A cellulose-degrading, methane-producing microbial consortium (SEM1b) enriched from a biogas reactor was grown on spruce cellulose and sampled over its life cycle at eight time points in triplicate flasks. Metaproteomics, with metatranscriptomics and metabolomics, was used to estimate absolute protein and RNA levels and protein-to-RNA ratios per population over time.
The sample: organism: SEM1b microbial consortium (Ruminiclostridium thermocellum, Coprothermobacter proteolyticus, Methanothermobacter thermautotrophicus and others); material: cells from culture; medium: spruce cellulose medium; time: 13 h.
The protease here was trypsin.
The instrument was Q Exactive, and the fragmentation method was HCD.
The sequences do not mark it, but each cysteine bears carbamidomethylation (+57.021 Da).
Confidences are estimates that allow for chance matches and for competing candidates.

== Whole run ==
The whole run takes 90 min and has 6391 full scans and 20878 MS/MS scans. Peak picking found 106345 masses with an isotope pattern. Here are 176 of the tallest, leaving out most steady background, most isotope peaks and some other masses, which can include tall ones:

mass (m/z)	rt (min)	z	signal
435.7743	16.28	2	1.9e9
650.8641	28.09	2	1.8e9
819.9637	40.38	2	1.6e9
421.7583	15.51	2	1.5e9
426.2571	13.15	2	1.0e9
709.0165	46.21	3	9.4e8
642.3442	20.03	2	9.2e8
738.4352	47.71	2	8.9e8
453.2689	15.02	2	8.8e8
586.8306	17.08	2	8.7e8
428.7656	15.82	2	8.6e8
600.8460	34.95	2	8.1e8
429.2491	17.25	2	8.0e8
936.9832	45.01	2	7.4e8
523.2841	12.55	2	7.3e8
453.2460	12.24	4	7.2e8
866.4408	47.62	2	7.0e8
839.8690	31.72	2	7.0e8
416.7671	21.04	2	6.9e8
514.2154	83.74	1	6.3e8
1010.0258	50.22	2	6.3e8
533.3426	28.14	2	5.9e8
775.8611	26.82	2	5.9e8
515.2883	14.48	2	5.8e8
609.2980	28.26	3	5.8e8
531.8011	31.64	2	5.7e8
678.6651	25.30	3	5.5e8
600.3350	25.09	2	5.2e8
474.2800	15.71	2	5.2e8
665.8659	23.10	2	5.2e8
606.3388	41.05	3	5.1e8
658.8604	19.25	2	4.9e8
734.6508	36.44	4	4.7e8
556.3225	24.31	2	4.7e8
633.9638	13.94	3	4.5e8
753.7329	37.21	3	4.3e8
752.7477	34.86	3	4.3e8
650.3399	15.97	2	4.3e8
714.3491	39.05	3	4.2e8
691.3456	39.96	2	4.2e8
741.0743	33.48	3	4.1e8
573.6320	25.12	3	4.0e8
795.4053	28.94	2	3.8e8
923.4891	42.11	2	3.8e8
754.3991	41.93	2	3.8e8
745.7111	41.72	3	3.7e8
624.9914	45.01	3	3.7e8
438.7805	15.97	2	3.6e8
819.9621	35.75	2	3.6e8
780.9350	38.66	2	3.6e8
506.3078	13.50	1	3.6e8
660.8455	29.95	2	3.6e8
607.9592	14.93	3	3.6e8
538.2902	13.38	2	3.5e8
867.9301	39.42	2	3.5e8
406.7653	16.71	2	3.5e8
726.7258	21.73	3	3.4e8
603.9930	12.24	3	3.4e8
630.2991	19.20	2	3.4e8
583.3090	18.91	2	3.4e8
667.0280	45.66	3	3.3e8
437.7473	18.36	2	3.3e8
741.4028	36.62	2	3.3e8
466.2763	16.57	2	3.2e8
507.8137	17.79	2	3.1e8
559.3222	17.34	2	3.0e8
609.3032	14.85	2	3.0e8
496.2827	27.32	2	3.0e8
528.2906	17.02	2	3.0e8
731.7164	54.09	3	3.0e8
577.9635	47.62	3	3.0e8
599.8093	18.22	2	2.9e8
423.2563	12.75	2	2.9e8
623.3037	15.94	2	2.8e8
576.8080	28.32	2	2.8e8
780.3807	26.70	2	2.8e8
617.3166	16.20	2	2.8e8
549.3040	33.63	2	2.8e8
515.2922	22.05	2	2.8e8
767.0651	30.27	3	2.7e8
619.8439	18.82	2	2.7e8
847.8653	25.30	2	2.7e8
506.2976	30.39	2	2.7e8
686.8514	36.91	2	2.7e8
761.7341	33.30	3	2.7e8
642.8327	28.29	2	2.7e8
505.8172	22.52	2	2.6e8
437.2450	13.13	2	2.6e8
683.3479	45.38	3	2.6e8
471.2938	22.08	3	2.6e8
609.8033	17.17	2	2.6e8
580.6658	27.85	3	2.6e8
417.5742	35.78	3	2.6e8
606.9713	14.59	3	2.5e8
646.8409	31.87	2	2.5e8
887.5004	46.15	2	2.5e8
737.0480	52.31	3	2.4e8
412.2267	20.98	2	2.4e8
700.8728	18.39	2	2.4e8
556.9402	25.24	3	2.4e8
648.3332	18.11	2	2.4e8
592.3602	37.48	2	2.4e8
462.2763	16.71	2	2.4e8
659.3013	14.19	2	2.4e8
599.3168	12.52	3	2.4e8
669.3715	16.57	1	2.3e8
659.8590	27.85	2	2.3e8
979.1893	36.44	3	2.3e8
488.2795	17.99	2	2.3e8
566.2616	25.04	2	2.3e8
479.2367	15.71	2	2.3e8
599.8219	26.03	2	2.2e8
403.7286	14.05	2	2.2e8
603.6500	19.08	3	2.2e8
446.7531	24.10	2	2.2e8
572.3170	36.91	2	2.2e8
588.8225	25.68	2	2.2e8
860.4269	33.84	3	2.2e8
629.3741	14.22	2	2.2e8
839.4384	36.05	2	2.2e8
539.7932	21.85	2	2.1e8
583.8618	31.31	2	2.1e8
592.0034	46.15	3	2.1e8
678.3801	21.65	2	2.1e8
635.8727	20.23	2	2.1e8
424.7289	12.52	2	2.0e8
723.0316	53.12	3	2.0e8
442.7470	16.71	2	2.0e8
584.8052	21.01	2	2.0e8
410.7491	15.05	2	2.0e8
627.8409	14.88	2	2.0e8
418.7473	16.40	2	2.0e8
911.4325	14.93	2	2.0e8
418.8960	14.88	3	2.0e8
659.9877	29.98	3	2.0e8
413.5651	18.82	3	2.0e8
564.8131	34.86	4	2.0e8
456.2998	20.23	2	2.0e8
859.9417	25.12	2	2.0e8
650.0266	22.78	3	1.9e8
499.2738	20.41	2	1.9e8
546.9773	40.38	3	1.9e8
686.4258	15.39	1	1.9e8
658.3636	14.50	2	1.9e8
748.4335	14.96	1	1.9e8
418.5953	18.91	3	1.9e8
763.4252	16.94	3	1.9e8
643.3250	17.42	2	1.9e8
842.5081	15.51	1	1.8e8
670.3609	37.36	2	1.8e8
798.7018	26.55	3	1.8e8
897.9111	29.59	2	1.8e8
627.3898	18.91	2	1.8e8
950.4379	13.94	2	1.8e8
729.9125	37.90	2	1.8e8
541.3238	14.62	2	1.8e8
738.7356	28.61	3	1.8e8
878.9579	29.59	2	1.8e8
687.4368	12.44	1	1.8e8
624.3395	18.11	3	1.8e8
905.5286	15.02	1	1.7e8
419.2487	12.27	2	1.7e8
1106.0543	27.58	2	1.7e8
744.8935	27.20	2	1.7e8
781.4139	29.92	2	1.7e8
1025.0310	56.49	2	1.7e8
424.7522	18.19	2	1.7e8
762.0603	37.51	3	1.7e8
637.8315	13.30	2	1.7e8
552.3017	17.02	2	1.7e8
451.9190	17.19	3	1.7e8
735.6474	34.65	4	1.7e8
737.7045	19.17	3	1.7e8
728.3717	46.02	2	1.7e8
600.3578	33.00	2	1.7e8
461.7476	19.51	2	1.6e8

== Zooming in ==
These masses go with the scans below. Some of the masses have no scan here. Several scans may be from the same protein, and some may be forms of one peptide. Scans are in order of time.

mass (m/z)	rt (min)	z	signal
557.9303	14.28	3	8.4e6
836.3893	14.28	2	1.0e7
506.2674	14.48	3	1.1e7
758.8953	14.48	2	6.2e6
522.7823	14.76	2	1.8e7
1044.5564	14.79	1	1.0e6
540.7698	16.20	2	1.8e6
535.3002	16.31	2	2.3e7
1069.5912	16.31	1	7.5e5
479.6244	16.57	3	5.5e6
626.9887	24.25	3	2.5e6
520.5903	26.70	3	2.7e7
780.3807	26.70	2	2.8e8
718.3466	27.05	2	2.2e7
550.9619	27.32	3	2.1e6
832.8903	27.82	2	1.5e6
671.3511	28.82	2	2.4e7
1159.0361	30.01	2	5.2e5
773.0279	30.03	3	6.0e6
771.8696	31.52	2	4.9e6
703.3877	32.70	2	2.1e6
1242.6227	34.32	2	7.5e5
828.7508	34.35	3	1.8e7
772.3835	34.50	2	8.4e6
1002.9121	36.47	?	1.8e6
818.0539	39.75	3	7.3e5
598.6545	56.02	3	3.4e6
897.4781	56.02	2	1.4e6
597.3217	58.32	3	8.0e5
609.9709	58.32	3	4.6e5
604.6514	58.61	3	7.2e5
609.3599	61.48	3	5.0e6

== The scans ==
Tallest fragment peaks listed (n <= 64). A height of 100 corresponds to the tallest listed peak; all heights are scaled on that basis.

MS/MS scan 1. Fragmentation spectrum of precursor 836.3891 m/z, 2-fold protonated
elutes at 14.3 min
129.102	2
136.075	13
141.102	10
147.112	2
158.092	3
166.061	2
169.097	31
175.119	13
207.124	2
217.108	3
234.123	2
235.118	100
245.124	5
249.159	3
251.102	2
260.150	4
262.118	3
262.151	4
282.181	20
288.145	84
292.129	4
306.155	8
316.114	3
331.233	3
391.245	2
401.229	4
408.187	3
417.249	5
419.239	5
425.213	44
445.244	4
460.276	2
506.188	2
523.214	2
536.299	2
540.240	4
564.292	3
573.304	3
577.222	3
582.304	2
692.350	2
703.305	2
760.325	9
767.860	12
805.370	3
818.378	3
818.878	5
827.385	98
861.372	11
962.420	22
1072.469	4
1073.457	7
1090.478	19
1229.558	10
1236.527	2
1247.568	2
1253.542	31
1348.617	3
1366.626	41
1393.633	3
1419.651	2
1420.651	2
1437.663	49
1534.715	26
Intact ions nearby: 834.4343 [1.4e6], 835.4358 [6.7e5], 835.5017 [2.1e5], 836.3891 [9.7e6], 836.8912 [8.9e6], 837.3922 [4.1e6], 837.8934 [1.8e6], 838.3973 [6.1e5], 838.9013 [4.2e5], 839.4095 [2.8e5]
Annotation: 136.075: immonium Y | 141.102: int. PA-CO | 158.092: y_1-NH3 | 169.097: int. PA | 175.119: y_1 | 207.124: a_2 | 217.108: b_2-H2O | 235.118: b_2 | 245.124: y_2-NH3 | 251.102: int. YS | 262.151: y_2 | 282.181: int. PAL | 288.145: b_3-H2O | 292.129: int. YQ | 306.155: b_3 | 391.245: a_4 | 401.229: b_4-H2O | 408.187: y_3-NH3 | 419.239: b_4 | 425.213: y_3 | 445.244: int. PALY | 523.214: y_4-NH3 | 540.240: y_4 | 564.292: b_5-H2O | 573.304: int. PALYQ | 582.304: b_5 | 692.350: b_6-H2O | 703.305: y_5 | 760.325: y_6 | 767.860: y_13²⁺ | 827.385: parent-H2O²⁺ | 861.372: y_7 | 962.420: y_8 | 1072.469: y_9-H2O | 1073.457: y_9-NH3 | 1090.478: y_9 | 1229.558: b_11-H2O | 1247.568: b_11 | 1253.542: y_10 | 1348.617: y_11-H2O | 1366.626: y_11 | 1419.651: y_12-H2O | 1420.651: y_12-H2O isotope | 1437.663: y_12 | 1534.715: y_13
Peptide matches:
  HPALYQTTGYDYSR: 99%
Source protein: Cys/Met metabolism pyridoxal-phosphate-dependent protein (Cthe_2799, A3DJ69, Acetivibrio thermocellus)

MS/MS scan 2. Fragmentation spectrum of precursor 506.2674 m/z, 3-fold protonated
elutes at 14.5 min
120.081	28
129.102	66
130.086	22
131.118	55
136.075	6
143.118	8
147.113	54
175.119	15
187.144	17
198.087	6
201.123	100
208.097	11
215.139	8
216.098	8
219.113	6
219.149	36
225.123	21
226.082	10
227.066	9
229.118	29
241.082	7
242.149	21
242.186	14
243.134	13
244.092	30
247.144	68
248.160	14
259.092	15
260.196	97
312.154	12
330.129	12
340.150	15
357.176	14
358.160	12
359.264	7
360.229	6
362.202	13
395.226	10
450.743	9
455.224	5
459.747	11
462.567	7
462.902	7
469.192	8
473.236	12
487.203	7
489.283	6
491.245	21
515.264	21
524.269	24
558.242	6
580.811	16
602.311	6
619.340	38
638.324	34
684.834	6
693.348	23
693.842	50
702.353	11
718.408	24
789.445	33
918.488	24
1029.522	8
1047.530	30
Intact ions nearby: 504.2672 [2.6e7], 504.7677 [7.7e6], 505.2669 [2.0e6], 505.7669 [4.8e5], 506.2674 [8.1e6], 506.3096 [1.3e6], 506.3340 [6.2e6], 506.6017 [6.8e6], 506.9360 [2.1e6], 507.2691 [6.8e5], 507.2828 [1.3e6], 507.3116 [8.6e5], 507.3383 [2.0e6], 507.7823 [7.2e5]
Annotation: 129.102: y_1-H2O | 130.086: y_1-NH3 | 147.113: y_1 | 198.087: int. NT-H2O | 201.123: int. DI-CO | 215.139: int. IE-CO | 216.098: int. NT | 225.123: b_2-NH3 | 229.118: int. DI | 241.082: int. EE-H2O | 242.149: b_2 | 243.134: int. IE | 244.092: int. QD | 248.160: y_2 | 259.092: int. EE | 330.129: int. EEA | 340.150: b_3-NH3 | 357.176: b_3 | 358.160: int. DIE | 362.202: y_3 | 395.226: y_7²⁺ | 450.743: y_8-H2O²⁺ | 459.747: y_8²⁺ | 473.236: y_4-H2O | 487.203: int. DIEE | 491.245: y_4 | 515.264: y_9-H2O²⁺ | 524.269: y_9²⁺ | 580.811: y_10²⁺ | 602.311: y_5-NH3 | 619.340: y_5 | 638.324: y_11²⁺ | 693.348: y_12-H2O²⁺ | 693.842: y_12-NH3²⁺ | 702.353: y_12²⁺ | 718.408: y_6 | 789.445: y_7 | 918.488: y_8 | 1029.522: y_9-H2O | 1047.530: y_9
Peptide matches:
  IQDIEEAVKENTK: 99%
Source protein: Cys/Met metabolism pyridoxal-phosphate-dependent protein (Cthe_2799, A3DJ69, Acetivibrio thermocellus)

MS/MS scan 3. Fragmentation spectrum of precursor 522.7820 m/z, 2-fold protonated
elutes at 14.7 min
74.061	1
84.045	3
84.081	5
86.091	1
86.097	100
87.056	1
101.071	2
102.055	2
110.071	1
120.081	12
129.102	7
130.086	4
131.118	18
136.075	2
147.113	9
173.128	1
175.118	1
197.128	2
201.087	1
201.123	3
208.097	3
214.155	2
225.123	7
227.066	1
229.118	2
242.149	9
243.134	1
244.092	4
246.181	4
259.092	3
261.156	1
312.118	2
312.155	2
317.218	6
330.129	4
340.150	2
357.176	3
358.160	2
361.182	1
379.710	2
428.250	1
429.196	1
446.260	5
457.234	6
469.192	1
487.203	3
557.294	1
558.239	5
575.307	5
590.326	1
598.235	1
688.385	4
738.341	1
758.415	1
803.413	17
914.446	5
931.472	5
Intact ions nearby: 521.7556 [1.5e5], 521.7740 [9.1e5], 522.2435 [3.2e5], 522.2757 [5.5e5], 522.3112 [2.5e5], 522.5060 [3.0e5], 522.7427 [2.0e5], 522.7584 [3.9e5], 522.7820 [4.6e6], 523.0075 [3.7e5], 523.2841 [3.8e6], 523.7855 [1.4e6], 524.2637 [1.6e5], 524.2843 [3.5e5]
Relative to scan 2, the neutral mass is about 472.23 Da lighter. Recurring here: that scan's b_2, b_3 and y_1. Moved by the same mass: scan 2's y_6 to 246.181 (y_2 here), y_7 to 317.218 (y_3 here), y_8 to 446.260 (y_4 here), y_9 to 575.307 (y_5 here).
Annotation: 84.045: immonium E-H2O | 84.081: immonium K-NH3 | 86.097: immonium L/I | 101.071: immonium Q | 102.055: immonium E | 129.102: y_1-H2O | 130.086: y_1-NH3 | 147.113: y_1 | 201.087: int. EA | 201.123: int. DI-CO | 214.155: a_2 | 225.123: b_2-NH3 | 229.118: int. DI | 242.149: b_2 | 243.134: int. IE | 244.092: int. QD | 246.181: y_2 | 259.092: int. EE | 312.118: int. EEA-H2O | 317.218: y_3 | 330.129: int. EEA | 340.150: b_3-NH3 | 357.176: b_3 | 358.160: int. DIE | 428.250: y_4-H2O | 429.196: int. EEAV | 446.260: y_4 | 457.234: y_8-H2O²⁺ | 487.203: int. DIEE | 557.294: y_5-H2O | 575.307: y_5 | 688.385: y_6 | 803.413: y_7 | 914.446: y_8-NH3 | 931.472: y_8
Peptide matches:
  IQDIEEAVK: 99%
Source protein: Cys/Met metabolism pyridoxal-phosphate-dependent protein (Cthe_2799, A3DJ69, Acetivibrio thermocellus)

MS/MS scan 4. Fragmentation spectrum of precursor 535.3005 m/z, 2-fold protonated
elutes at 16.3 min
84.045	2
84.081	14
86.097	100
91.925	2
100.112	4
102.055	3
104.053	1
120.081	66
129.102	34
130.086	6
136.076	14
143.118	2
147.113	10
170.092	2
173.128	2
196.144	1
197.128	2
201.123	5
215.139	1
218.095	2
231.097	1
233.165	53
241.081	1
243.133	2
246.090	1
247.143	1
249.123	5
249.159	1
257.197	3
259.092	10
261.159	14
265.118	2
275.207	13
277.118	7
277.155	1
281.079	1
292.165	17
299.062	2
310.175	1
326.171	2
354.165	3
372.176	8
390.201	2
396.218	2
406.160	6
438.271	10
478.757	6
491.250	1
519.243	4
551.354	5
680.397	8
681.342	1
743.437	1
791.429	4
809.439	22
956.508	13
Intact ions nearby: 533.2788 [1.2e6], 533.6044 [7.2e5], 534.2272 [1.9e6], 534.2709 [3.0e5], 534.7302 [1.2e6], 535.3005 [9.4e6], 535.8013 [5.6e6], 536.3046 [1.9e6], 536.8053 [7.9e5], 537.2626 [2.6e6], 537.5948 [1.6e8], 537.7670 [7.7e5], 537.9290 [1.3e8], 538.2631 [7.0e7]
Annotation: 84.045: immonium E-H2O | 84.081: immonium K-NH3 | 86.097: immonium L/I | 102.055: immonium E | 120.081: immonium F | 129.102: y_1-H2O | 130.086: y_1-NH3 | 136.076: immonium Y | 147.113: y_1 | 215.139: int. EI-CO | 231.097: int. EE-CO | 233.165: a_2 | 241.081: int. EE-H2O | 243.133: int. EI | 249.123: int. FE-CO | 249.159: int. IY-CO | 257.197: y_2-H2O | 259.092: int. EE | 261.159: b_2 | 275.207: y_2 | 277.118: int. FE | 277.155: int. IY | 292.165: int. YK | 354.165: int. EEI-H2O | 372.176: int. EEI | 390.201: b_3 | 396.218: y_6-H2O²⁺ | 406.160: int. FEE | 438.271: y_3 | 478.757: y_7²⁺ | 491.250: a_4 | 519.243: b_4 | 551.354: y_4 | 680.397: y_5 | 791.429: y_6-H2O | 809.439: y_6 | 956.508: y_7
Peptide matches:
  LFEEIYKK: 99%
Source protein: Cys/Met metabolism pyridoxal-phosphate-dependent protein (Cthe_2799, A3DJ69, Acetivibrio thermocellus)

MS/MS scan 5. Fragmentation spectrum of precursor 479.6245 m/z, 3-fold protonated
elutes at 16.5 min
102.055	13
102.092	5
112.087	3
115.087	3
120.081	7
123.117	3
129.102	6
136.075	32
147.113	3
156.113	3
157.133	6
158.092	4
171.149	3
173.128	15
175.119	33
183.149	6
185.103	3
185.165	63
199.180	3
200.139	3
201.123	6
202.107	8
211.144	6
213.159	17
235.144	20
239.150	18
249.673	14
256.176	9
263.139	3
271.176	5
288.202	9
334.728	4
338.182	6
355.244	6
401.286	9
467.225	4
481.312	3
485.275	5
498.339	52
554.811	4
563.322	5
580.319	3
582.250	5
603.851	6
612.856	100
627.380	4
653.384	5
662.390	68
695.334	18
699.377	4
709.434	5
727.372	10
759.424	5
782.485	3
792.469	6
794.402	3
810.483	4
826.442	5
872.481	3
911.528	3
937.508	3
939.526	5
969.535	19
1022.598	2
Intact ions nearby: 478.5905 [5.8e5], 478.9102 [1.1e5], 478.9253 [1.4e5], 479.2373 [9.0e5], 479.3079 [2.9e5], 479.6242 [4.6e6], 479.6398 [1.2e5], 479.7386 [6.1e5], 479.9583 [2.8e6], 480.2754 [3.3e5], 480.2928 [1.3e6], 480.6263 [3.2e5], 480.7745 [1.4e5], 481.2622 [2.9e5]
Annotation: 102.055: immonium E | 112.087: immonium R-NH3 | 158.092: y_1-NH3 | 175.119: y_1 | 183.149: int. PL-CO | 185.165: a_2 | 211.144: int. PL | 213.159: b_2 | 249.673: y_4²⁺ | 256.176: int. VR | 271.176: y_2-NH3 | 288.202: y_2 | 355.244: int. VVR | 401.286: y_3 | 481.312: y_4-NH3 | 485.275: y_9²⁺ | 498.339: y_4 | 554.811: y_10-NH3²⁺ | 563.322: y_10²⁺ | 603.851: y_11-H2O²⁺ | 612.856: y_11²⁺ | 627.380: y_5 | 653.384: y_12-H2O²⁺ | 662.390: y_12²⁺ | 709.434: b_7 | 782.485: a_8 | 792.469: b_8-H2O | 810.483: b_8 | 872.481: y_8 | 911.528: a_9 | 939.526: b_9 | 969.535: y_9
Peptide matches:
  IVVRPSGTEPLLR: 75%

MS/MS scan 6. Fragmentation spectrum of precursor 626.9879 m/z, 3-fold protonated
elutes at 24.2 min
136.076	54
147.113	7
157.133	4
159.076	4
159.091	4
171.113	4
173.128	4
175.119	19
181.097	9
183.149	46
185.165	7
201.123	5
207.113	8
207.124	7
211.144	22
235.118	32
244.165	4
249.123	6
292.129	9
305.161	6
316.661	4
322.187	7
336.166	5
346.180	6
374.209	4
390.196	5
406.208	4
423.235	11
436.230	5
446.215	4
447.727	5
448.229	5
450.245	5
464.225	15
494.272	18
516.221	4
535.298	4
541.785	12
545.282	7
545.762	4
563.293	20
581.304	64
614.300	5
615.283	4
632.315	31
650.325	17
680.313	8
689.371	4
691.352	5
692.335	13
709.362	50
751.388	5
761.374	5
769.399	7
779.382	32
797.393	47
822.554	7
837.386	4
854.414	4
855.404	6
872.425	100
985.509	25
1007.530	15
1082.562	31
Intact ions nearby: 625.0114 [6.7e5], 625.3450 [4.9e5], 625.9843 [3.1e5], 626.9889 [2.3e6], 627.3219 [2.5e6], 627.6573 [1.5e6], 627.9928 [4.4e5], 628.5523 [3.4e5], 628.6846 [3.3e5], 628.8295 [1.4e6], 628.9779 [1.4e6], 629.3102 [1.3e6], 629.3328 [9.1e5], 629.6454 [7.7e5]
Annotation: 136.076: immonium Y | 159.076: int. TG | 171.113: int. AV | 175.119: y_1 | 183.149: int. PI-CO | 207.124: a_2 | 211.144: int. PI | 235.118: b_2 | 249.123: int. TF | 292.129: int. YQ | 305.161: y_2-NH3 | 316.661: b_7-H2O²⁺ | 322.187: y_2 | 336.166: b_3 | 346.180: y_6-H2O²⁺ | 374.209: int. PIY | 390.196: b_8-H2O²⁺ | 406.208: y_3-NH3 | 423.235: y_3 | 436.230: a_5 | 446.215: b_5-H2O | 447.727: b_9²⁺ | 448.229: b_9²⁺ isotope | 464.225: b_5 | 494.272: y_4 | 535.298: a_6 | 541.785: y_9²⁺ | 545.282: b_6-H2O | 563.293: b_6 | 581.304: y_5 | 632.315: b_7-H2O | 650.325: b_7 | 691.352: y_6-H2O | 692.335: y_6-NH3 | 709.362: y_6 | 769.399: a_8 | 779.382: b_15²⁺ | 797.393: b_8 | 854.414: y_7-H2O | 855.404: y_7-NH3 | 872.425: y_7 | 985.509: y_8 | 1007.530: b_10 | 1082.562: y_9
Peptide matches:
  PHTGAVSFPIYQSATFR: 99%
Source protein: Cys/Met metabolism pyridoxal-phosphate-dependent protein (Cthe_2799, A3DJ69, Acetivibrio thermocellus)

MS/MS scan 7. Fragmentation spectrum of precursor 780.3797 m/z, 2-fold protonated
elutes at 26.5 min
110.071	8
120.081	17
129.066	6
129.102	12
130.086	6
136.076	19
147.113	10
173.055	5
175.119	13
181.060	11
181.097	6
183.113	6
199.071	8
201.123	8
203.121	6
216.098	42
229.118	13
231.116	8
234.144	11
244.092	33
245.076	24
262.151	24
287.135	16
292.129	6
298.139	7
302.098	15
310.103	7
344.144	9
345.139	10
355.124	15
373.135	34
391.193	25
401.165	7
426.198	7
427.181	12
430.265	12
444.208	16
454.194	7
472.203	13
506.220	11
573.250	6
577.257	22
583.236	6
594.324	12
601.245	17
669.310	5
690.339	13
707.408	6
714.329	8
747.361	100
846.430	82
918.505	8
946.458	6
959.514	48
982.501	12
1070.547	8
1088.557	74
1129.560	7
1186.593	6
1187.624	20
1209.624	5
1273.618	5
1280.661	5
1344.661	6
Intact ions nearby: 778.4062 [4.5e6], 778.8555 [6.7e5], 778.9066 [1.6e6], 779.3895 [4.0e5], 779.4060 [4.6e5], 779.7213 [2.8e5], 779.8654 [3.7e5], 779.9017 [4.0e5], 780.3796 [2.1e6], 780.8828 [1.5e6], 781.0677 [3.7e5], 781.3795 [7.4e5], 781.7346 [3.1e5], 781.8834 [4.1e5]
Annotation: 120.081: immonium F | 129.102: y_1-H2O | 130.086: y_1-NH3 | 147.113: y_1 | 199.071: b_2-NH3 | 216.098: b_2 | 287.135: b_3 | 594.324: y_5 | 707.408: y_6 | 918.505: y_9-CH4SO | 982.501: y_9 | 1129.560: y_10 | 1186.593: y_11 | 1209.624: y_12-CH4SO | 1273.618: y_12 | 1280.661: y_13-CH4SO | 1344.661: y_13
Peptide matches:
  SQASGFGAM[Oxidation]ISFNVK: 99%
Source protein: Cys/Met metabolism pyridoxal-phosphate-dependent protein (Cthe_2799, A3DJ69, Acetivibrio thermocellus)

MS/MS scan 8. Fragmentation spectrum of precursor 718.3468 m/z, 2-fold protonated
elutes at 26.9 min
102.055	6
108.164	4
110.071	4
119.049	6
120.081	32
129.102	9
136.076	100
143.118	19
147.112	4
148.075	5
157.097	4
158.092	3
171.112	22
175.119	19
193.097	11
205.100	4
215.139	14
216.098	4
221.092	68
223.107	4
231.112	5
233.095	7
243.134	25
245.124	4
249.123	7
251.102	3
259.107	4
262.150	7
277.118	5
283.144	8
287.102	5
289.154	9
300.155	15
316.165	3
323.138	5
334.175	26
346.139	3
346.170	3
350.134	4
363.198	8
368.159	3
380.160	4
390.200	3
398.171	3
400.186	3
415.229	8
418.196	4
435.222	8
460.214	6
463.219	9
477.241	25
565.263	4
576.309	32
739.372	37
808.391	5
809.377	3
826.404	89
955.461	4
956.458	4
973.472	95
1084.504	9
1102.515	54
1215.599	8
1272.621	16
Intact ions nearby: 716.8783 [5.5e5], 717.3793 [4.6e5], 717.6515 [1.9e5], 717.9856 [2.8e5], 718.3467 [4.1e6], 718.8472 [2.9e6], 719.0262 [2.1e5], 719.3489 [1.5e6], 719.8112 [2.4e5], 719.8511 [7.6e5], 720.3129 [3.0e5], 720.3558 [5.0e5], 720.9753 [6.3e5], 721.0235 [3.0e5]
Annotation: 102.055: immonium E | 120.081: immonium F | 136.076: immonium Y | 143.118: int. GL-CO | 158.092: y_1-NH3 | 171.112: int. GL | 175.119: y_1 | 193.097: a_2 | 215.139: int. LE-CO | 216.098: int. NT | 221.092: b_2 | 223.107: int. SY-CO | 243.134: int. LE | 245.124: y_2-NH3 | 249.123: int. EF-CO | 251.102: int. SY | 259.107: int. EF-H2O | 262.150: y_2 | 277.118: int. EF | 300.155: int. GLE | 316.165: b_3-H2O | 334.175: b_3 | 346.170: y_3-NH3 | 363.198: y_3 | 380.160: int. FSY-H2O | 390.200: int. LEF | 398.171: int. FSY | 435.222: a_4 | 460.214: y_4-NH3 | 463.219: b_4 | 477.241: y_4 | 576.309: y_5 | 739.372: y_6 | 808.391: y_7-H2O | 809.377: y_7-NH3 | 826.404: y_7 | 955.461: y_8-H2O | 956.458: y_8-H2O isotope | 973.472: y_8 | 1084.504: y_9-H2O | 1102.515: y_9 | 1215.599: y_10 | 1272.621: y_11
Peptide matches:
  YGLEFSYVNTSR: 99%
Source protein: Cys/Met metabolism pyridoxal-phosphate-dependent protein (Cthe_2799, A3DJ69, Acetivibrio thermocellus)

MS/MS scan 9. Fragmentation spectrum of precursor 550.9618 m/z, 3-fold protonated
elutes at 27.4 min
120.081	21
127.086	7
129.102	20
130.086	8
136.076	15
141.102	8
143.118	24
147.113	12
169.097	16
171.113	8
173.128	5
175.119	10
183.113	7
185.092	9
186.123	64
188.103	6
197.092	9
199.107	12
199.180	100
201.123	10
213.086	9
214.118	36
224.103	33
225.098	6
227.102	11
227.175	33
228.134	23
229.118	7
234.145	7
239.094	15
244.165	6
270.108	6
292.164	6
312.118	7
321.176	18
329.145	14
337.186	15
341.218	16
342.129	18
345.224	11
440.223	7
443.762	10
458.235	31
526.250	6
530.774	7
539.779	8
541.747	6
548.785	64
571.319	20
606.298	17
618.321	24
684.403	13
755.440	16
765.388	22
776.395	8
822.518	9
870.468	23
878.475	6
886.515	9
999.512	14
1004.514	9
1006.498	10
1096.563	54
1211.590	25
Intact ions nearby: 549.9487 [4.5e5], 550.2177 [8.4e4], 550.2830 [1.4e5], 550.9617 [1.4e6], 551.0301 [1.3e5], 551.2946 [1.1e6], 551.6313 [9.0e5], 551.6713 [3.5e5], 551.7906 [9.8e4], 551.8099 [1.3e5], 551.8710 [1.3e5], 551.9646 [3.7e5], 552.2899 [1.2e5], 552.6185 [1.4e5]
Annotation: 129.102: y_1-H2O | 130.086: y_1-NH3 | 147.113: y_1 | 185.092: int. DP-CO | 186.123: int. NV-CO | 199.107: int. PE-CO | 199.180: a_2 | 213.086: int. DP | 214.118: int. NV | 225.098: int. HS | 227.102: int. PE | 227.175: b_2 | 228.134: int. LN | 234.145: y_2 | 321.176: y_3 | 329.145: int. NVD | 341.218: b_3 | 342.129: int. DPE | 440.223: y_4-H2O | 458.235: y_4 | 526.250: int. PEDAL | 539.779: y_10-H2O²⁺ | 548.785: y_10²⁺ | 571.319: y_5 | 606.298: y_11²⁺ | 684.403: y_6 | 755.440: y_7 | 870.468: y_8 | 999.512: y_9 | 1096.563: y_10 | 1211.590: y_11
Peptide matches:
  LLNVDPEDALLHSSK: 99%
Source protein: MazG family protein (COPRO5265_0540, B5Y801, Coprothermobacter proteolyticus)

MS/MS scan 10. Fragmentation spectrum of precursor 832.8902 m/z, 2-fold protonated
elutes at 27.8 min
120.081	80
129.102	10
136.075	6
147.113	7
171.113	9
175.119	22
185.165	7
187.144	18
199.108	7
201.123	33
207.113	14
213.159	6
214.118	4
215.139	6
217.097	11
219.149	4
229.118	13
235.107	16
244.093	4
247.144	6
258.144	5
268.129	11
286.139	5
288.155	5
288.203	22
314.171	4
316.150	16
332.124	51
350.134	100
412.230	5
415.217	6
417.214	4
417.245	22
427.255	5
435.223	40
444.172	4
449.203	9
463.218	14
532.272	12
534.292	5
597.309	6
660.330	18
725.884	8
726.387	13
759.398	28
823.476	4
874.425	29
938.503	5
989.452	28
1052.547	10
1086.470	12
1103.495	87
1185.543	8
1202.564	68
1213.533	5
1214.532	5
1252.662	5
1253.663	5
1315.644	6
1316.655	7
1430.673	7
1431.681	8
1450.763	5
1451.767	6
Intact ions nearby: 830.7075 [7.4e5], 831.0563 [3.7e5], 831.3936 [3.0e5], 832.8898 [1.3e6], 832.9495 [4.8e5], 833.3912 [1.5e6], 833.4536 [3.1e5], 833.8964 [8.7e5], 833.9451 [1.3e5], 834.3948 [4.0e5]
Annotation: 120.081: immonium F | 175.119: y_1 | 185.165: int. IV-CO | 201.123: int. DI-CO | 207.113: a_2 | 213.159: int. IV | 214.118: int. VN | 217.097: b_2-H2O | 229.118: int. DI | 235.107: b_2 | 244.093: int. QD | 288.203: y_2 | 316.150: int. SDI | 332.124: b_3-H2O | 350.134: b_3 | 415.217: int. SDIV | 417.245: y_3 | 435.223: a_4 | 444.172: int. VNDD | 463.218: b_4 | 532.272: y_4 | 660.330: y_5 | 759.398: y_6 | 874.425: y_7 | 989.452: y_8 | 1086.470: y_9-NH3 | 1103.495: y_9 | 1185.543: y_10-NH3 | 1202.564: y_10 | 1315.644: y_11 | 1316.655: y_11 isotope | 1430.673: y_12 | 1431.681: y_12 isotope
Peptide matches:
  FSDIVNDDVQDELR: 99%
Source protein: 5-formaminoimidazole-4-carboxamide-1-(beta)-D-ribofuranosyl 5'-monophosphate synthetase (purP, O27269, Methanothermobacter thermautotrophicus)

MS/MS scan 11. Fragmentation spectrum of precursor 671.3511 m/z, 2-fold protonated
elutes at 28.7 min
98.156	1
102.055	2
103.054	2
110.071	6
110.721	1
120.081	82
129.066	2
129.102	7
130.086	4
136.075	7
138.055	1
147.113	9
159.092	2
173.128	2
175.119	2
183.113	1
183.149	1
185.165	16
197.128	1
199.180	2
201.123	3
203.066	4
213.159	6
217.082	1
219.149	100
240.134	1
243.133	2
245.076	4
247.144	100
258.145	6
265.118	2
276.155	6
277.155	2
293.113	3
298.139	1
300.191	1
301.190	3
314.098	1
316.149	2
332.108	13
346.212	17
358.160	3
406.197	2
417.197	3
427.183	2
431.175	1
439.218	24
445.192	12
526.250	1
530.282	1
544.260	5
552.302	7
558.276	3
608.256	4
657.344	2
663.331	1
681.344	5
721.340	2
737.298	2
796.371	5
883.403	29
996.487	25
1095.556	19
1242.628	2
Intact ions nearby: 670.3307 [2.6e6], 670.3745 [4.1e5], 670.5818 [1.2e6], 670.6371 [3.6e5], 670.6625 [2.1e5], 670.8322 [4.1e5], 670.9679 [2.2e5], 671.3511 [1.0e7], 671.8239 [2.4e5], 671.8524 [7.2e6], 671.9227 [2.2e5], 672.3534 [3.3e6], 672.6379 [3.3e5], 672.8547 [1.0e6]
Annotation: no ion series assigned
Peptide matches: no confident match

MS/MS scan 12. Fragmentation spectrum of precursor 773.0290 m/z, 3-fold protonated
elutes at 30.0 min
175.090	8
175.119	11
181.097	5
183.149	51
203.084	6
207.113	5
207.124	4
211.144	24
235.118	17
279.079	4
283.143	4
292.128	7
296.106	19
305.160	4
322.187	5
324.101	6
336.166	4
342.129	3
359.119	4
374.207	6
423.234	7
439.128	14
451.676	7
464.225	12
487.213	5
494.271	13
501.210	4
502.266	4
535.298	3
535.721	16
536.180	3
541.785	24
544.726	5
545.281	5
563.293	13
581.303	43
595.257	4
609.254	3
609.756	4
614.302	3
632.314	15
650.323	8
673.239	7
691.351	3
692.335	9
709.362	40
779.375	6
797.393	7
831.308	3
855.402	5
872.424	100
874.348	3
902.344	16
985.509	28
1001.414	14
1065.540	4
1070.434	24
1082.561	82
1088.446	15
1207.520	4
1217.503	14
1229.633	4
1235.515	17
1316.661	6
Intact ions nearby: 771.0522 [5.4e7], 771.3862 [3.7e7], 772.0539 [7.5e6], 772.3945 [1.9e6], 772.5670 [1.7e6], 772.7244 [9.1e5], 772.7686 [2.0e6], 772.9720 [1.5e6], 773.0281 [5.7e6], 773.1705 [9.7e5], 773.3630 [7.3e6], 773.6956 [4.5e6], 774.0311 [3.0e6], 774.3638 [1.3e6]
Compared with scan 6, the neutral mass is about 438.12 Da heavier. The peaks in common include scan 6's y_3, y_4, y_5, y_6, y_7, y_8, y_9 and y_9²⁺. Moved by the same mass: that scan's b_2 to 673.239 (b_5 here), b_5 to 902.344 (b_8 here), b_6 to 1001.414 (b_9 here), b_7 to 1088.446 (b_10 here), b_8 to 1235.515 (b_11 here).
Annotation: 175.119: y_1 | 183.149: int. PI-CO | 207.124: int. PH-CO | 211.144: int. PI | 235.118: int. PH | 292.128: int. YQ | 296.106: a_2 | 305.160: y_2-NH3 | 322.187: y_2 | 324.101: b_2 | 336.166: int. PHT | 374.207: int. PIY | 423.234: y_3 | 439.128: b_3 | 451.676: b_8²⁺ | 464.225: int. PHTGA | 494.271: y_4 | 501.210: b_9²⁺ | 502.266: int. PIYQ | 535.721: b_10-H2O²⁺ | 536.180: b_4 | 541.785: y_9²⁺ | 544.726: b_10²⁺ | 563.293: y_5-H2O | 581.303: y_5 | 609.254: b_11-H2O²⁺ | 609.756: b_11-H2O²⁺ isotope | 650.323: y_11-NH3²⁺ | 673.239: b_5 | 691.351: y_6-H2O | 692.335: y_6-NH3 | 709.362: y_6 | 831.308: b_7 | 855.402: y_7-NH3 | 872.424: y_7 | 874.348: a_8 | 902.344: b_8 | 985.509: y_8 | 1001.414: b_9 | 1065.540: y_9-NH3 | 1070.434: b_10-H2O | 1082.561: y_9 | 1088.446: b_10 | 1207.520: a_11 | 1217.503: b_11-H2O | 1229.633: y_10 | 1235.515: b_11 | 1316.661: y_11
Peptide matches:
  CYDPHTGAVSFPIYQSATFR: 99%
Source protein: Cys/Met metabolism pyridoxal-phosphate-dependent protein (Cthe_2799, A3DJ69, Acetivibrio thermocellus)

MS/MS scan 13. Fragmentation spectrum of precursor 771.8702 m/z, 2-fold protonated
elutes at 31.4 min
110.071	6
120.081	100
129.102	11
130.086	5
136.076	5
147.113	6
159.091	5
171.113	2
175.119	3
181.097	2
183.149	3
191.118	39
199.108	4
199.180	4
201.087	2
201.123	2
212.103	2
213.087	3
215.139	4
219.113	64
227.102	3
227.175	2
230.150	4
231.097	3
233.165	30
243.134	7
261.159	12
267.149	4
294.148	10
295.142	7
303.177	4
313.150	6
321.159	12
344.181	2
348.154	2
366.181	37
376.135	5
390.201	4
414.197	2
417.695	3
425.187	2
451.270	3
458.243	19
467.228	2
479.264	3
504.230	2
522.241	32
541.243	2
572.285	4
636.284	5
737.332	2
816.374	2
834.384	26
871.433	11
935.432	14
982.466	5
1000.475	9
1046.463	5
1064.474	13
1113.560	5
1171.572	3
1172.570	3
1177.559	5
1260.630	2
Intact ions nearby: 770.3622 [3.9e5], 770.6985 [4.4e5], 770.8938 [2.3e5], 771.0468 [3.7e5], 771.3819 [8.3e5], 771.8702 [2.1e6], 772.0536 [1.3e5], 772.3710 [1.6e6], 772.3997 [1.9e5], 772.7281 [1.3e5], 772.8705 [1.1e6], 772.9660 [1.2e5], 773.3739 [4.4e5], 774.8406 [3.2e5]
Annotation: 120.081: immonium F | 129.102: y_1-H2O | 130.086: y_1-NH3 | 147.113: y_1 | 171.113: int. TP-CO | 181.097: int. TP-H2O | 191.118: a_2 | 199.108: int. TP | 212.103: int. NP | 213.087: int. ET-H2O | 215.139: int. IE-CO | 219.113: b_2 | 230.150: y_2-CH4SO | 231.097: int. ET | 233.165: int. FI-CO | 243.134: int. IE | 261.159: int. FI | 267.149: int. FF-CO | 294.148: y_2 | 295.142: int. FF | 313.150: int. PTN | 344.181: int. IET | 366.181: b_3 | 376.135: int. PMM[Oxidation] | 390.201: int. FIE | 414.197: int. TPTN | 417.695: y_7²⁺ | 425.187: y_3 | 451.270: a_4 | 458.243: y_4-CH4SO | 479.264: b_4 | 504.230: y_4-H2O | 522.241: y_4 | 541.243: int. PTNPM | 572.285: y_5-CH4SO | 636.284: y_5 | 737.332: y_6 | 816.374: y_7-H2O | 834.384: y_7 | 871.433: y_8-CH4SO | 935.432: y_8 | 1000.475: y_9-CH4SO | 1046.463: y_9-H2O | 1064.474: y_9 | 1113.560: y_10-CH4SO | 1177.559: y_10 | 1260.630: y_11-CH4SO
Peptide matches:
  AFFIETPTNPMM[Oxidation]K: 95%
Source protein: Cys/Met metabolism pyridoxal-phosphate-dependent protein (Cthe_2799, A3DJ69, Acetivibrio thermocellus)

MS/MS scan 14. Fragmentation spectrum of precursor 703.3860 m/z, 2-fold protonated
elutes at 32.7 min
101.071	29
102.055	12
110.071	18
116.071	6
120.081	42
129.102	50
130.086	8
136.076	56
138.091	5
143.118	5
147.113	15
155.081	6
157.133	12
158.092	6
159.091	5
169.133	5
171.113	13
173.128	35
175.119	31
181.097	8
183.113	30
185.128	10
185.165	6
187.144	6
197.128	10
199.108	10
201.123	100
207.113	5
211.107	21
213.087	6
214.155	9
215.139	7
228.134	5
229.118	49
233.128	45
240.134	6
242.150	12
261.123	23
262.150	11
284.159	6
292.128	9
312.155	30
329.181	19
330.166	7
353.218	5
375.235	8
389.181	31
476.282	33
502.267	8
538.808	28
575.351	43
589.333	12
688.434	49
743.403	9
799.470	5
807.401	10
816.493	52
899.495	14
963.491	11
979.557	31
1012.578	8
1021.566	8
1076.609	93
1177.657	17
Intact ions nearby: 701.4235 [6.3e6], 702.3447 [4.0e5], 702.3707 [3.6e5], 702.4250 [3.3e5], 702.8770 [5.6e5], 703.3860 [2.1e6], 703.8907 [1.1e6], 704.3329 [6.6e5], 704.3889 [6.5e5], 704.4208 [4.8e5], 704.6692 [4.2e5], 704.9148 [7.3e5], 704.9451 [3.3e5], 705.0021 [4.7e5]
Annotation: 101.071: immonium Q | 102.055: a_1 | 136.076: immonium Y | 158.092: y_1-NH3 | 171.113: int. TP-CO | 175.119: y_1 | 181.097: int. TP-H2O | 187.144: int. TL-CO | 197.128: int. TL-H2O | 199.108: int. TP | 201.123: a_2 | 211.107: b_2-H2O | 214.155: int. QL-CO | 215.139: int. TL | 229.118: b_2 | 233.128: int. PY-CO | 242.150: int. QL | 261.123: int. PY | 262.150: y_2 | 292.128: int. YQ | 312.155: b_3-H2O | 330.166: b_3 | 375.235: y_3 | 389.181: int. PYQ | 476.282: y_4 | 502.267: int. PYQL | 538.808: y_9²⁺ | 575.351: y_5 | 589.333: y_10²⁺ | 688.434: y_6 | 799.470: y_7-NH3 | 816.493: y_7 | 979.557: y_8 | 1076.609: y_9 | 1177.657: y_10
Peptide matches:
  EVTPYQLVTLSR: 99%
Source protein: MazG family protein (COPRO5265_0540, B5Y801, Coprothermobacter proteolyticus)

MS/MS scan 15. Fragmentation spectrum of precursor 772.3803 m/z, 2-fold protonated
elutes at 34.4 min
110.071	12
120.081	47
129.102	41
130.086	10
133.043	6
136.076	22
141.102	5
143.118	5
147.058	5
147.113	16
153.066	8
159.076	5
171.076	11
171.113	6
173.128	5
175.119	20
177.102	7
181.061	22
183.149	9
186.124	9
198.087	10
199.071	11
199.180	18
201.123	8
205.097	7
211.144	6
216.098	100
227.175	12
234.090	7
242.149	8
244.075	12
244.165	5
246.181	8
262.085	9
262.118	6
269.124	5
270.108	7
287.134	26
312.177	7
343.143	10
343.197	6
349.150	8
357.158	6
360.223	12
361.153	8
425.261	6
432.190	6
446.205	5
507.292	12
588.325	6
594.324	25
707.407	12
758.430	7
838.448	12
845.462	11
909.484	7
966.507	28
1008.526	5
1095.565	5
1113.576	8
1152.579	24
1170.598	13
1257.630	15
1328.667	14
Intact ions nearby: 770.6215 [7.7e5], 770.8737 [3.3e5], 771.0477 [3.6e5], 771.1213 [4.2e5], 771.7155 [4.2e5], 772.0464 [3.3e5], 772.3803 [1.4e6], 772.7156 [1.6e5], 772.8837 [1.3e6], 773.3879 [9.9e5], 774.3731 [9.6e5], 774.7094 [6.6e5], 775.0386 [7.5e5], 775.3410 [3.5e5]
Against scan 7, this peptide measures about 16.00 Da lighter. Shared peaks include that scan's b_2, b_3, y_1, y_5 and y_6. Moved by the same mass: that scan's y_9 to 966.507, y_10 to 1113.576, y_11 to 1170.598, y_12 to 1257.630, y_13 to 1328.667.
Annotation: 120.081: immonium F | 129.102: y_1-H2O | 130.086: y_1-NH3 | 147.113: y_1 | 159.076: int. AS | 173.128: int. IS-CO | 177.102: int. GF-CO | 198.087: b_2-H2O | 199.071: b_2-NH3 | 201.123: int. IS | 205.097: int. GF | 216.098: b_2 | 246.181: y_2 | 262.118: int. FN | 269.124: b_3-H2O | 270.108: b_3-NH3 | 287.134: b_3 | 343.197: y_3-NH3 | 349.150: int. SFN | 360.223: y_3 | 507.292: y_4 | 594.324: y_5 | 707.407: y_6 | 838.448: y_7 | 909.484: y_8 | 966.507: y_9 | 1095.565: y_10-H2O | 1113.576: y_10 | 1152.579: y_11-H2O | 1170.598: y_11 | 1257.630: y_12 | 1328.667: y_13
Peptide matches:
  SQASGFGAMISFNVK: 99%
Source protein: Cys/Met metabolism pyridoxal-phosphate-dependent protein (Cthe_2799, A3DJ69, Acetivibrio thermocellus)

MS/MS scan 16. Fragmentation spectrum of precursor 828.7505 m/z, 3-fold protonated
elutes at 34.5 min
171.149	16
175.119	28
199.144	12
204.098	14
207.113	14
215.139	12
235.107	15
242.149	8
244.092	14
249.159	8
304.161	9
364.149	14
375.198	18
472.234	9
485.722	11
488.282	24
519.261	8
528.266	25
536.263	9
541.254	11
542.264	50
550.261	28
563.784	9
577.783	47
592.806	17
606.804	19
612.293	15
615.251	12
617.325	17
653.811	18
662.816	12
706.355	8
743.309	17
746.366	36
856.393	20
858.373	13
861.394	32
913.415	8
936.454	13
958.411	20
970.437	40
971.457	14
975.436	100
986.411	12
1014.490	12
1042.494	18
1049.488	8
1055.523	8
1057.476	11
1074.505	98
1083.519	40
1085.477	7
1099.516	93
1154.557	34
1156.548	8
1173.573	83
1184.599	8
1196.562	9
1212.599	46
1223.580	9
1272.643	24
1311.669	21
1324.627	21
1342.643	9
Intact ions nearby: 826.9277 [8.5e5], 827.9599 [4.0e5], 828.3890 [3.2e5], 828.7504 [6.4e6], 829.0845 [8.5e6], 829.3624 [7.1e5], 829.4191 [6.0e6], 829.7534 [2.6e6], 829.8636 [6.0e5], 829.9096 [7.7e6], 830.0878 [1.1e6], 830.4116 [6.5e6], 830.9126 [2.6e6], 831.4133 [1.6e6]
Annotation: 171.149: int. VV-CO | 175.119: y_1 | 199.144: int. VV | 215.139: int. TL | 242.149: int. LAG | 249.159: a_2 | 304.161: y_2 | 375.198: y_3 | 488.282: y_4 | 541.254: b_11-H2O²⁺ | 550.261: b_11²⁺ | 606.804: b_12²⁺ | 617.325: y_5 | 746.366: y_6 | 858.373: b_8 | 861.394: y_7 | 958.411: y_8-NH3 | 971.457: b_9 | 975.436: y_8 | 1042.494: b_10 | 1055.523: b_20²⁺ | 1057.476: y_9-NH3 | 1074.505: y_9 | 1099.516: b_11 | 1156.548: y_10-NH3 | 1173.573: y_10 | 1184.599: a_12 | 1212.599: b_12 | 1272.643: y_11 | 1311.669: b_13
Peptide matches:
  YLGGHNDTLAGLVVVNDEELAER: 99%
Source protein: Cys/Met metabolism pyridoxal-phosphate-dependent protein (Cthe_2799, A3DJ69, Acetivibrio thermocellus)

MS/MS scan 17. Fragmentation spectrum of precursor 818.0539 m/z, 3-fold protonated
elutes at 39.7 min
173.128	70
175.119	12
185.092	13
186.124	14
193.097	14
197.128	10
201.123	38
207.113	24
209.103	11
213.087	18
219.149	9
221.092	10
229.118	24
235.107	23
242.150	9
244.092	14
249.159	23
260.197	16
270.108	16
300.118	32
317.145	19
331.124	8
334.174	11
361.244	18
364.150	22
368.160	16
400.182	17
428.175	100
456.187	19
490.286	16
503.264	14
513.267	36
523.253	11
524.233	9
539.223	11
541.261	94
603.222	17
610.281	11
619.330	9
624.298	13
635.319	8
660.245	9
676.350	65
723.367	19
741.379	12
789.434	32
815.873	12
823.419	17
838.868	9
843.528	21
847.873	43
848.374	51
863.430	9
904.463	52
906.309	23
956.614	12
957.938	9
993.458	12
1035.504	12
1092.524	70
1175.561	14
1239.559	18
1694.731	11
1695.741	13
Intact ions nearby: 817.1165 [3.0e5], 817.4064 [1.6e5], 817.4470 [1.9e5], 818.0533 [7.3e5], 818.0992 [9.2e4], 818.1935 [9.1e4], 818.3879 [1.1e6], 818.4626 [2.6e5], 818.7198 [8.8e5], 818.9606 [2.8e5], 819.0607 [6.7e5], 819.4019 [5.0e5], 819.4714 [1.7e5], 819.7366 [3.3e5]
Annotation: 175.119: y_1 | 193.097: a_2 | 221.092: b_2 | 368.160: b_3 | 635.319: y_5 | 863.430: y_7 | 957.938: y_16²⁺ | 993.458: y_17²⁺
Peptide matches:
  GYFVASSTEEFNEKIDSMLER: 90%
Source protein: 5-formaminoimidazole-4-carboxamide-1-(beta)-D-ribofuranosyl 5'-monophosphate synthetase (purP, O27269, Methanothermobacter thermautotrophicus)

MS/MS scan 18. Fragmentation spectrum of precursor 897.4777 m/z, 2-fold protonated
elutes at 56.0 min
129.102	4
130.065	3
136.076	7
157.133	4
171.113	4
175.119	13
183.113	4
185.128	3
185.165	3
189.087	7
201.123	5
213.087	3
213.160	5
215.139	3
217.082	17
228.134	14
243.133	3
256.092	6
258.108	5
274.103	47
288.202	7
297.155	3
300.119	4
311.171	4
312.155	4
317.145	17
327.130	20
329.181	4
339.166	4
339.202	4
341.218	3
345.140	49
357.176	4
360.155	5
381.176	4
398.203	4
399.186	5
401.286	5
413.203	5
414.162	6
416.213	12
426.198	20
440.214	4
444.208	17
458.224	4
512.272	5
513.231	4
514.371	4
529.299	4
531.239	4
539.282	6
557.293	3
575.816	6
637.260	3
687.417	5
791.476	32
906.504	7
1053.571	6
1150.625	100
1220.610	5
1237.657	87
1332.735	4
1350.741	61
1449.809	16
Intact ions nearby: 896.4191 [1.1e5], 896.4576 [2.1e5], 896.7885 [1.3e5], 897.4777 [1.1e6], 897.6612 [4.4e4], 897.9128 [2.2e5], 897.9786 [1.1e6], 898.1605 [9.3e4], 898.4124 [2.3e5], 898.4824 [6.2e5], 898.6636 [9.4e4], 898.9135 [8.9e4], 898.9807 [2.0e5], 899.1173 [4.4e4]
Annotation: 171.113: int. AV | 175.119: y_1 | 183.113: int. LS-H2O | 185.165: int. VL-CO | 189.087: a_2 | 201.123: int. LS | 213.160: int. VL | 217.082: b_2 | 228.134: int. GAV | 256.092: b_3-H2O | 258.108: int. EGA | 274.103: b_3 | 288.202: y_2 | 317.145: a_4 | 327.130: b_4-H2O | 341.218: int. GAVL | 345.140: b_4 | 357.176: int. EGAV | 360.155: int. PFD | 401.286: y_3 | 416.213: a_5 | 426.198: b_5-H2O | 444.208: b_5 | 514.371: y_4 | 529.299: a_6 | 539.282: b_6-H2O | 557.293: b_6 | 575.816: y_9²⁺ | 637.260: int. PFDSW[Trp->Kynurenin] | 687.417: y_5-NH3 | 791.476: y_6 | 906.504: y_7 | 1053.571: y_8 | 1150.625: y_9 | 1237.657: y_10 | 1332.735: y_11-H2O | 1350.741: y_11 | 1449.809: y_12
Peptide matches:
  SEGAVLSPFDSW[Trp->Kynurenin]LILR: 90%
Source protein: Cys/Met metabolism pyridoxal-phosphate-dependent protein (Cthe_2799, A3DJ69, Acetivibrio thermocellus)

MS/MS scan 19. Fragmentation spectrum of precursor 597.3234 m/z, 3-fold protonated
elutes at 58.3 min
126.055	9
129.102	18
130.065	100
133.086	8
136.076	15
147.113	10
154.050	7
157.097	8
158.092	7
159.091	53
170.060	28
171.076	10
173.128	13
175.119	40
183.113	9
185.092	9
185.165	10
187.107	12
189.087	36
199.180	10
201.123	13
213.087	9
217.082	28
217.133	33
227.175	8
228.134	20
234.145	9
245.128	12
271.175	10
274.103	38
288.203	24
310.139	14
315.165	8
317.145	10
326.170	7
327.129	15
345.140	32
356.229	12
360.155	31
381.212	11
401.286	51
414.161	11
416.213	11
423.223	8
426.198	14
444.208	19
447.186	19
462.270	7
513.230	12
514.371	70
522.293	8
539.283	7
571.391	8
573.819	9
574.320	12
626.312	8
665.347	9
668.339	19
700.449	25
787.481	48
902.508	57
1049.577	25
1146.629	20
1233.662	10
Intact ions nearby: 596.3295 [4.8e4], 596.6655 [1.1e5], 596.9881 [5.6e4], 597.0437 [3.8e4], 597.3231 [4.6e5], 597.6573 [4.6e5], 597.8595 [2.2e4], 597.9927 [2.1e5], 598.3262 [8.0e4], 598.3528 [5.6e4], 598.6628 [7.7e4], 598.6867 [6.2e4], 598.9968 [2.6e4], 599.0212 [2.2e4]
Against scan 18, this peptide measures about 3.99 Da lighter. The peaks in common include that scan's b_2, b_3, b_4, b_5, y_1, y_2, y_3 and y_4. Moved by the same mass, divided by the ion's charge: scan 18's y_6 to 787.481, y_7 to 902.508, y_8 to 1049.577, y_9 to 1146.629, y_9²⁺ to 573.819.
Annotation: 157.097: int. SP-CO | 158.092: y_1-NH3 | 159.091: immonium W | 173.128: int. LS-CO | 175.119: y_1 | 183.113: int. LS-H2O | 185.092: int. SP | 189.087: a_2 | 199.180: int. LI-CO | 201.123: int. LS | 217.082: b_2 | 217.133: int. PF-CO | 227.175: int. LI | 228.134: int. GAV | 245.128: int. PF | 271.175: y_2-NH3 | 274.103: b_3 | 288.203: y_2 | 317.145: a_4 | 327.129: b_4-H2O | 345.140: b_4 | 360.155: int. PFD | 401.286: y_3 | 416.213: a_5 | 426.198: b_5-H2O | 444.208: b_5 | 447.186: int. SPFD | 514.371: y_4 | 539.283: b_6-H2O | 573.819: y_9²⁺ | 574.320: y_9²⁺ isotope | 626.312: b_7-H2O | 700.449: y_5 | 787.481: y_6 | 902.508: y_7 | 1049.577: y_8 | 1146.629: y_9 | 1233.662: y_10
Peptide matches:
  SEGAVLSPFDSWLILR: 99%
Source protein: Cys/Met metabolism pyridoxal-phosphate-dependent protein (Cthe_2799, A3DJ69, Acetivibrio thermocellus)

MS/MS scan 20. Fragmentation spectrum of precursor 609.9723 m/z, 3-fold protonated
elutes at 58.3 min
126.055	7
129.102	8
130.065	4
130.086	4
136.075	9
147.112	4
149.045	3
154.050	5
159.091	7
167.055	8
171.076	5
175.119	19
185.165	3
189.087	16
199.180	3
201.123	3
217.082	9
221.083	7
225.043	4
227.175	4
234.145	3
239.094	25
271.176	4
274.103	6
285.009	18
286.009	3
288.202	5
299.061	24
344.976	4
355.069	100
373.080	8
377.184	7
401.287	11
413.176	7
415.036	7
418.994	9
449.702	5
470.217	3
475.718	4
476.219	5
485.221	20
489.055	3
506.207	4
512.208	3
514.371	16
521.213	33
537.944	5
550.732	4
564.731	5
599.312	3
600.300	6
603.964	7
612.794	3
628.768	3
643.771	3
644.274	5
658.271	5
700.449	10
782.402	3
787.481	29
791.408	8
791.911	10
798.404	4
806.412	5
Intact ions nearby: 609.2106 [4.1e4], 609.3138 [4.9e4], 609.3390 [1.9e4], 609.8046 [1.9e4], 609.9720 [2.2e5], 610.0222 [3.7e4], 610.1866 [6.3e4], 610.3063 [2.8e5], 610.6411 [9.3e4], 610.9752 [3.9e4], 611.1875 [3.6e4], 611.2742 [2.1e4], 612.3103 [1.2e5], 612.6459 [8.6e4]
Against scan 19, the neutral mass is about 37.95 Da heavier. The peaks in common include scan 19's b_2, b_3, y_1, y_2, y_3, y_4, y_5 and y_6.
Annotation: 159.091: immonium W | 175.119: y_1 | 189.087: a_2 | 217.082: b_2 | 271.176: y_2-NH3 | 274.103: b_3 | 288.202: y_2 | 401.287: y_3 | 514.371: y_4 | 537.944: y_14³⁺ | 603.964: parent-H2O³⁺ | 700.449: y_5 | 787.481: y_6 | 806.412: y_14²⁺
Peptide matches:
  SEGAVLSPFDSWLILR and a potassium ion in place of a proton (+37.956 Da), position not fixed by the fragments: 90%
Source protein: Cys/Met metabolism pyridoxal-phosphate-dependent protein (Cthe_2799, A3DJ69, Acetivibrio thermocellus)

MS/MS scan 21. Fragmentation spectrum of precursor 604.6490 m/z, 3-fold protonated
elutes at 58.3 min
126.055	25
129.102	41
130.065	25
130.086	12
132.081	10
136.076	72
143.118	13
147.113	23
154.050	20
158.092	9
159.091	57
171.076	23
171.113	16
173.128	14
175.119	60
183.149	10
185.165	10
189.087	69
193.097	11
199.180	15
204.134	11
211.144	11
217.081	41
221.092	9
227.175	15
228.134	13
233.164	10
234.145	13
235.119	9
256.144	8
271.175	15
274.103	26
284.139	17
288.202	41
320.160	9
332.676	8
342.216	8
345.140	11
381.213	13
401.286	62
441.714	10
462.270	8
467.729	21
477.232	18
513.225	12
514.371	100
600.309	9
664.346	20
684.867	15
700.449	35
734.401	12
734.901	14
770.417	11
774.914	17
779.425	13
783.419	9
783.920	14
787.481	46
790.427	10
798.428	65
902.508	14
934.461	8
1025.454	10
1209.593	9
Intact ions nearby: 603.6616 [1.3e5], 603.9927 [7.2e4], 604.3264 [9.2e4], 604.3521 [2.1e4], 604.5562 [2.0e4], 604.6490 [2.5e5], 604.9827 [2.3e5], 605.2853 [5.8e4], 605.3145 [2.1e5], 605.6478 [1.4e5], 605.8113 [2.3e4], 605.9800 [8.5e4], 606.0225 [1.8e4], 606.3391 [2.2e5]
Relative to scan 19, the neutral mass is about 21.98 Da heavier. The peaks in common include that scan's b_3, b_4, y_1, y_2, y_3, y_4, y_5 and y_6.
Annotation: 143.118: int. AV-CO | 158.092: y_1-NH3 | 159.091: immonium W | 171.113: int. AV | 175.119: y_1 | 189.087: a_2 | 199.180: int. LI-CO | 217.081: b_2 | 227.175: int. LI | 228.134: int. GAV | 271.175: y_2-NH3 | 274.103: b_3 | 288.202: y_2 | 342.216: y_5-NH3²⁺ | 345.140: b_4 | 401.286: y_3 | 514.371: y_4 | 684.867: y_11²⁺ | 700.449: y_5 | 734.401: y_12²⁺ | 734.901: y_12²⁺ isotope | 787.481: y_6 | 798.428: y_14²⁺ | 1025.454: b_10
Peptide matches:
  SEGAVLSPFDSWLILR with a sodium ion in place of a proton (+21.982 Da) (unlocalised): 90%
Source protein: Cys/Met metabolism pyridoxal-phosphate-dependent protein (Cthe_2799, A3DJ69, Acetivibrio thermocellus)

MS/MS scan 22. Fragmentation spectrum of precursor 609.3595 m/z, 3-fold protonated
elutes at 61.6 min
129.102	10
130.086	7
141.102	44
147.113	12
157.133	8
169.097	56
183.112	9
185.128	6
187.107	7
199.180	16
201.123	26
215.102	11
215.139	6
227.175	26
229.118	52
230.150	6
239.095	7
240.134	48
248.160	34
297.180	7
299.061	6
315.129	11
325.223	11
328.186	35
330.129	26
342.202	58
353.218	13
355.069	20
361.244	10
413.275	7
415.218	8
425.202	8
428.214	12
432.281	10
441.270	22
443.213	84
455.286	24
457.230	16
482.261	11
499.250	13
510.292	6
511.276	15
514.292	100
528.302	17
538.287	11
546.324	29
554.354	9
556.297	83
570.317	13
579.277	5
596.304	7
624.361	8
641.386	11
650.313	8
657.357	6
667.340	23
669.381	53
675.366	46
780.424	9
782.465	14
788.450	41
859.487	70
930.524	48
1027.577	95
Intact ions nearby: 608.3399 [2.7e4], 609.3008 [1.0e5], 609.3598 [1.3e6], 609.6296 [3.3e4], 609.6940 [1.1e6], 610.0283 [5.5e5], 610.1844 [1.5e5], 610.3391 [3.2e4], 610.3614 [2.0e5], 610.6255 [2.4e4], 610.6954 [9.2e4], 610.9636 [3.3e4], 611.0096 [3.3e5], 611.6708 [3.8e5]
Annotation: no ion series assigned
Peptide matches: no peptide assigned

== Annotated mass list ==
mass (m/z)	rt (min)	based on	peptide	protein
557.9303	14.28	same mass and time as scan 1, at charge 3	HPALYQTTGYDYSR	Cys/Met metabolism pyridoxal-phosphate-dependent protein (A3DJ69)
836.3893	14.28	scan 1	HPALYQTTGYDYSR	Cys/Met metabolism pyridoxal-phosphate-dependent protein (A3DJ69)
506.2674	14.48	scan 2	IQDIEEAVKENTK	Cys/Met metabolism pyridoxal-phosphate-dependent protein (A3DJ69)
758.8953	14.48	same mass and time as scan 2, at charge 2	IQDIEEAVKENTK	Cys/Met metabolism pyridoxal-phosphate-dependent protein (A3DJ69)
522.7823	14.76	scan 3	IQDIEEAVK	Cys/Met metabolism pyridoxal-phosphate-dependent protein (A3DJ69)
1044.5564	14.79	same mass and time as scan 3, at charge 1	IQDIEEAVK	Cys/Met metabolism pyridoxal-phosphate-dependent protein (A3DJ69)
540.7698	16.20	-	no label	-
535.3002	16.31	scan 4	LFEEIYKK	Cys/Met metabolism pyridoxal-phosphate-dependent protein (A3DJ69)
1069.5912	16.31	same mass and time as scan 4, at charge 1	LFEEIYKK	Cys/Met metabolism pyridoxal-phosphate-dependent protein (A3DJ69)
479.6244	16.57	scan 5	IVVRPSGTEPLLR (uncertain)	-
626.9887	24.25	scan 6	PHTGAVSFPIYQSATFR	Cys/Met metabolism pyridoxal-phosphate-dependent protein (A3DJ69)
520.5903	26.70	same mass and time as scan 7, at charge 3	SQASGFGAM[Oxidation]ISFNVK	Cys/Met metabolism pyridoxal-phosphate-dependent protein (A3DJ69)
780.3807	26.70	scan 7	SQASGFGAM[Oxidation]ISFNVK	Cys/Met metabolism pyridoxal-phosphate-dependent protein (A3DJ69)
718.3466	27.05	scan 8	YGLEFSYVNTSR	Cys/Met metabolism pyridoxal-phosphate-dependent protein (A3DJ69)
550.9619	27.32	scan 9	LLNVDPEDALLHSSK	MazG family protein (B5Y801)
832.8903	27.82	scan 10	FSDIVNDDVQDELR	purP
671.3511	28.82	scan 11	no label	-
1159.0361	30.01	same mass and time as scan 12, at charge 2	CYDPHTGAVSFPIYQSATFR	Cys/Met metabolism pyridoxal-phosphate-dependent protein (A3DJ69)
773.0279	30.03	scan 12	CYDPHTGAVSFPIYQSATFR	Cys/Met metabolism pyridoxal-phosphate-dependent protein (A3DJ69)
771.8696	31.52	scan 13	AFFIETPTNPMM[Oxidation]K	Cys/Met metabolism pyridoxal-phosphate-dependent protein (A3DJ69)
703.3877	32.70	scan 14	EVTPYQLVTLSR	MazG family protein (B5Y801)
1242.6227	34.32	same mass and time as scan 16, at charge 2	YLGGHNDTLAGLVVVNDEELAER	Cys/Met metabolism pyridoxal-phosphate-dependent protein (A3DJ69)
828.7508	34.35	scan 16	YLGGHNDTLAGLVVVNDEELAER	Cys/Met metabolism pyridoxal-phosphate-dependent protein (A3DJ69)
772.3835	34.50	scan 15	SQASGFGAMISFNVK	Cys/Met metabolism pyridoxal-phosphate-dependent protein (A3DJ69)
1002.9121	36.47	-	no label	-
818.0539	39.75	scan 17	GYFVASSTEEFNEKIDSMLER	purP
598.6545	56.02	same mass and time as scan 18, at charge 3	SEGAVLSPFDSW[Trp->Kynurenin]LILR	Cys/Met metabolism pyridoxal-phosphate-dependent protein (A3DJ69)
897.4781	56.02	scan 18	SEGAVLSPFDSW[Trp->Kynurenin]LILR	Cys/Met metabolism pyridoxal-phosphate-dependent protein (A3DJ69)
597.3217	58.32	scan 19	SEGAVLSPFDSWLILR	Cys/Met metabolism pyridoxal-phosphate-dependent protein (A3DJ69)
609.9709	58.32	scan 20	SEGAVLSPFDSWLILR, carrying a potassium ion in place of a proton (+37.956 Da) at an undetermined site	Cys/Met metabolism pyridoxal-phosphate-dependent protein (A3DJ69)
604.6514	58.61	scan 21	SEGAVLSPFDSWLILR + a sodium ion in place of a proton (+21.982 Da) (site open)	Cys/Met metabolism pyridoxal-phosphate-dependent protein (A3DJ69)
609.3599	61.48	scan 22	no label	-

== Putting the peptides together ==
- Scans 1, 2, 3, 4, 6, 7, 8, 12, 13, 15, 16, 18, 19, 20 and 21: 11 peptides of Cys/Met metabolism pyridoxal-phosphate-dependent protein (Cthe_2799, A3DJ69, Acetivibrio thermocellus). These scans cover residues 22-55, 113-158, 205-227, 234-249 and 297-311 of its 386 residues.
- Scans 9 and 14: 2 peptides of MazG family protein (COPRO5265_0540, B5Y801, Coprothermobacter proteolyticus). These scans cover residues 138-149 and 308-322 of its 352 residues.
- Scans 10 and 17: 2 peptides of 5-formaminoimidazole-4-carboxamide-1-(beta)-D-ribofuranosyl 5'-monophosphate synthetase (purP, O27269, Methanothermobacter thermautotrophicus). These scans cover residues 72-85 and 167-187 of its 363 residues.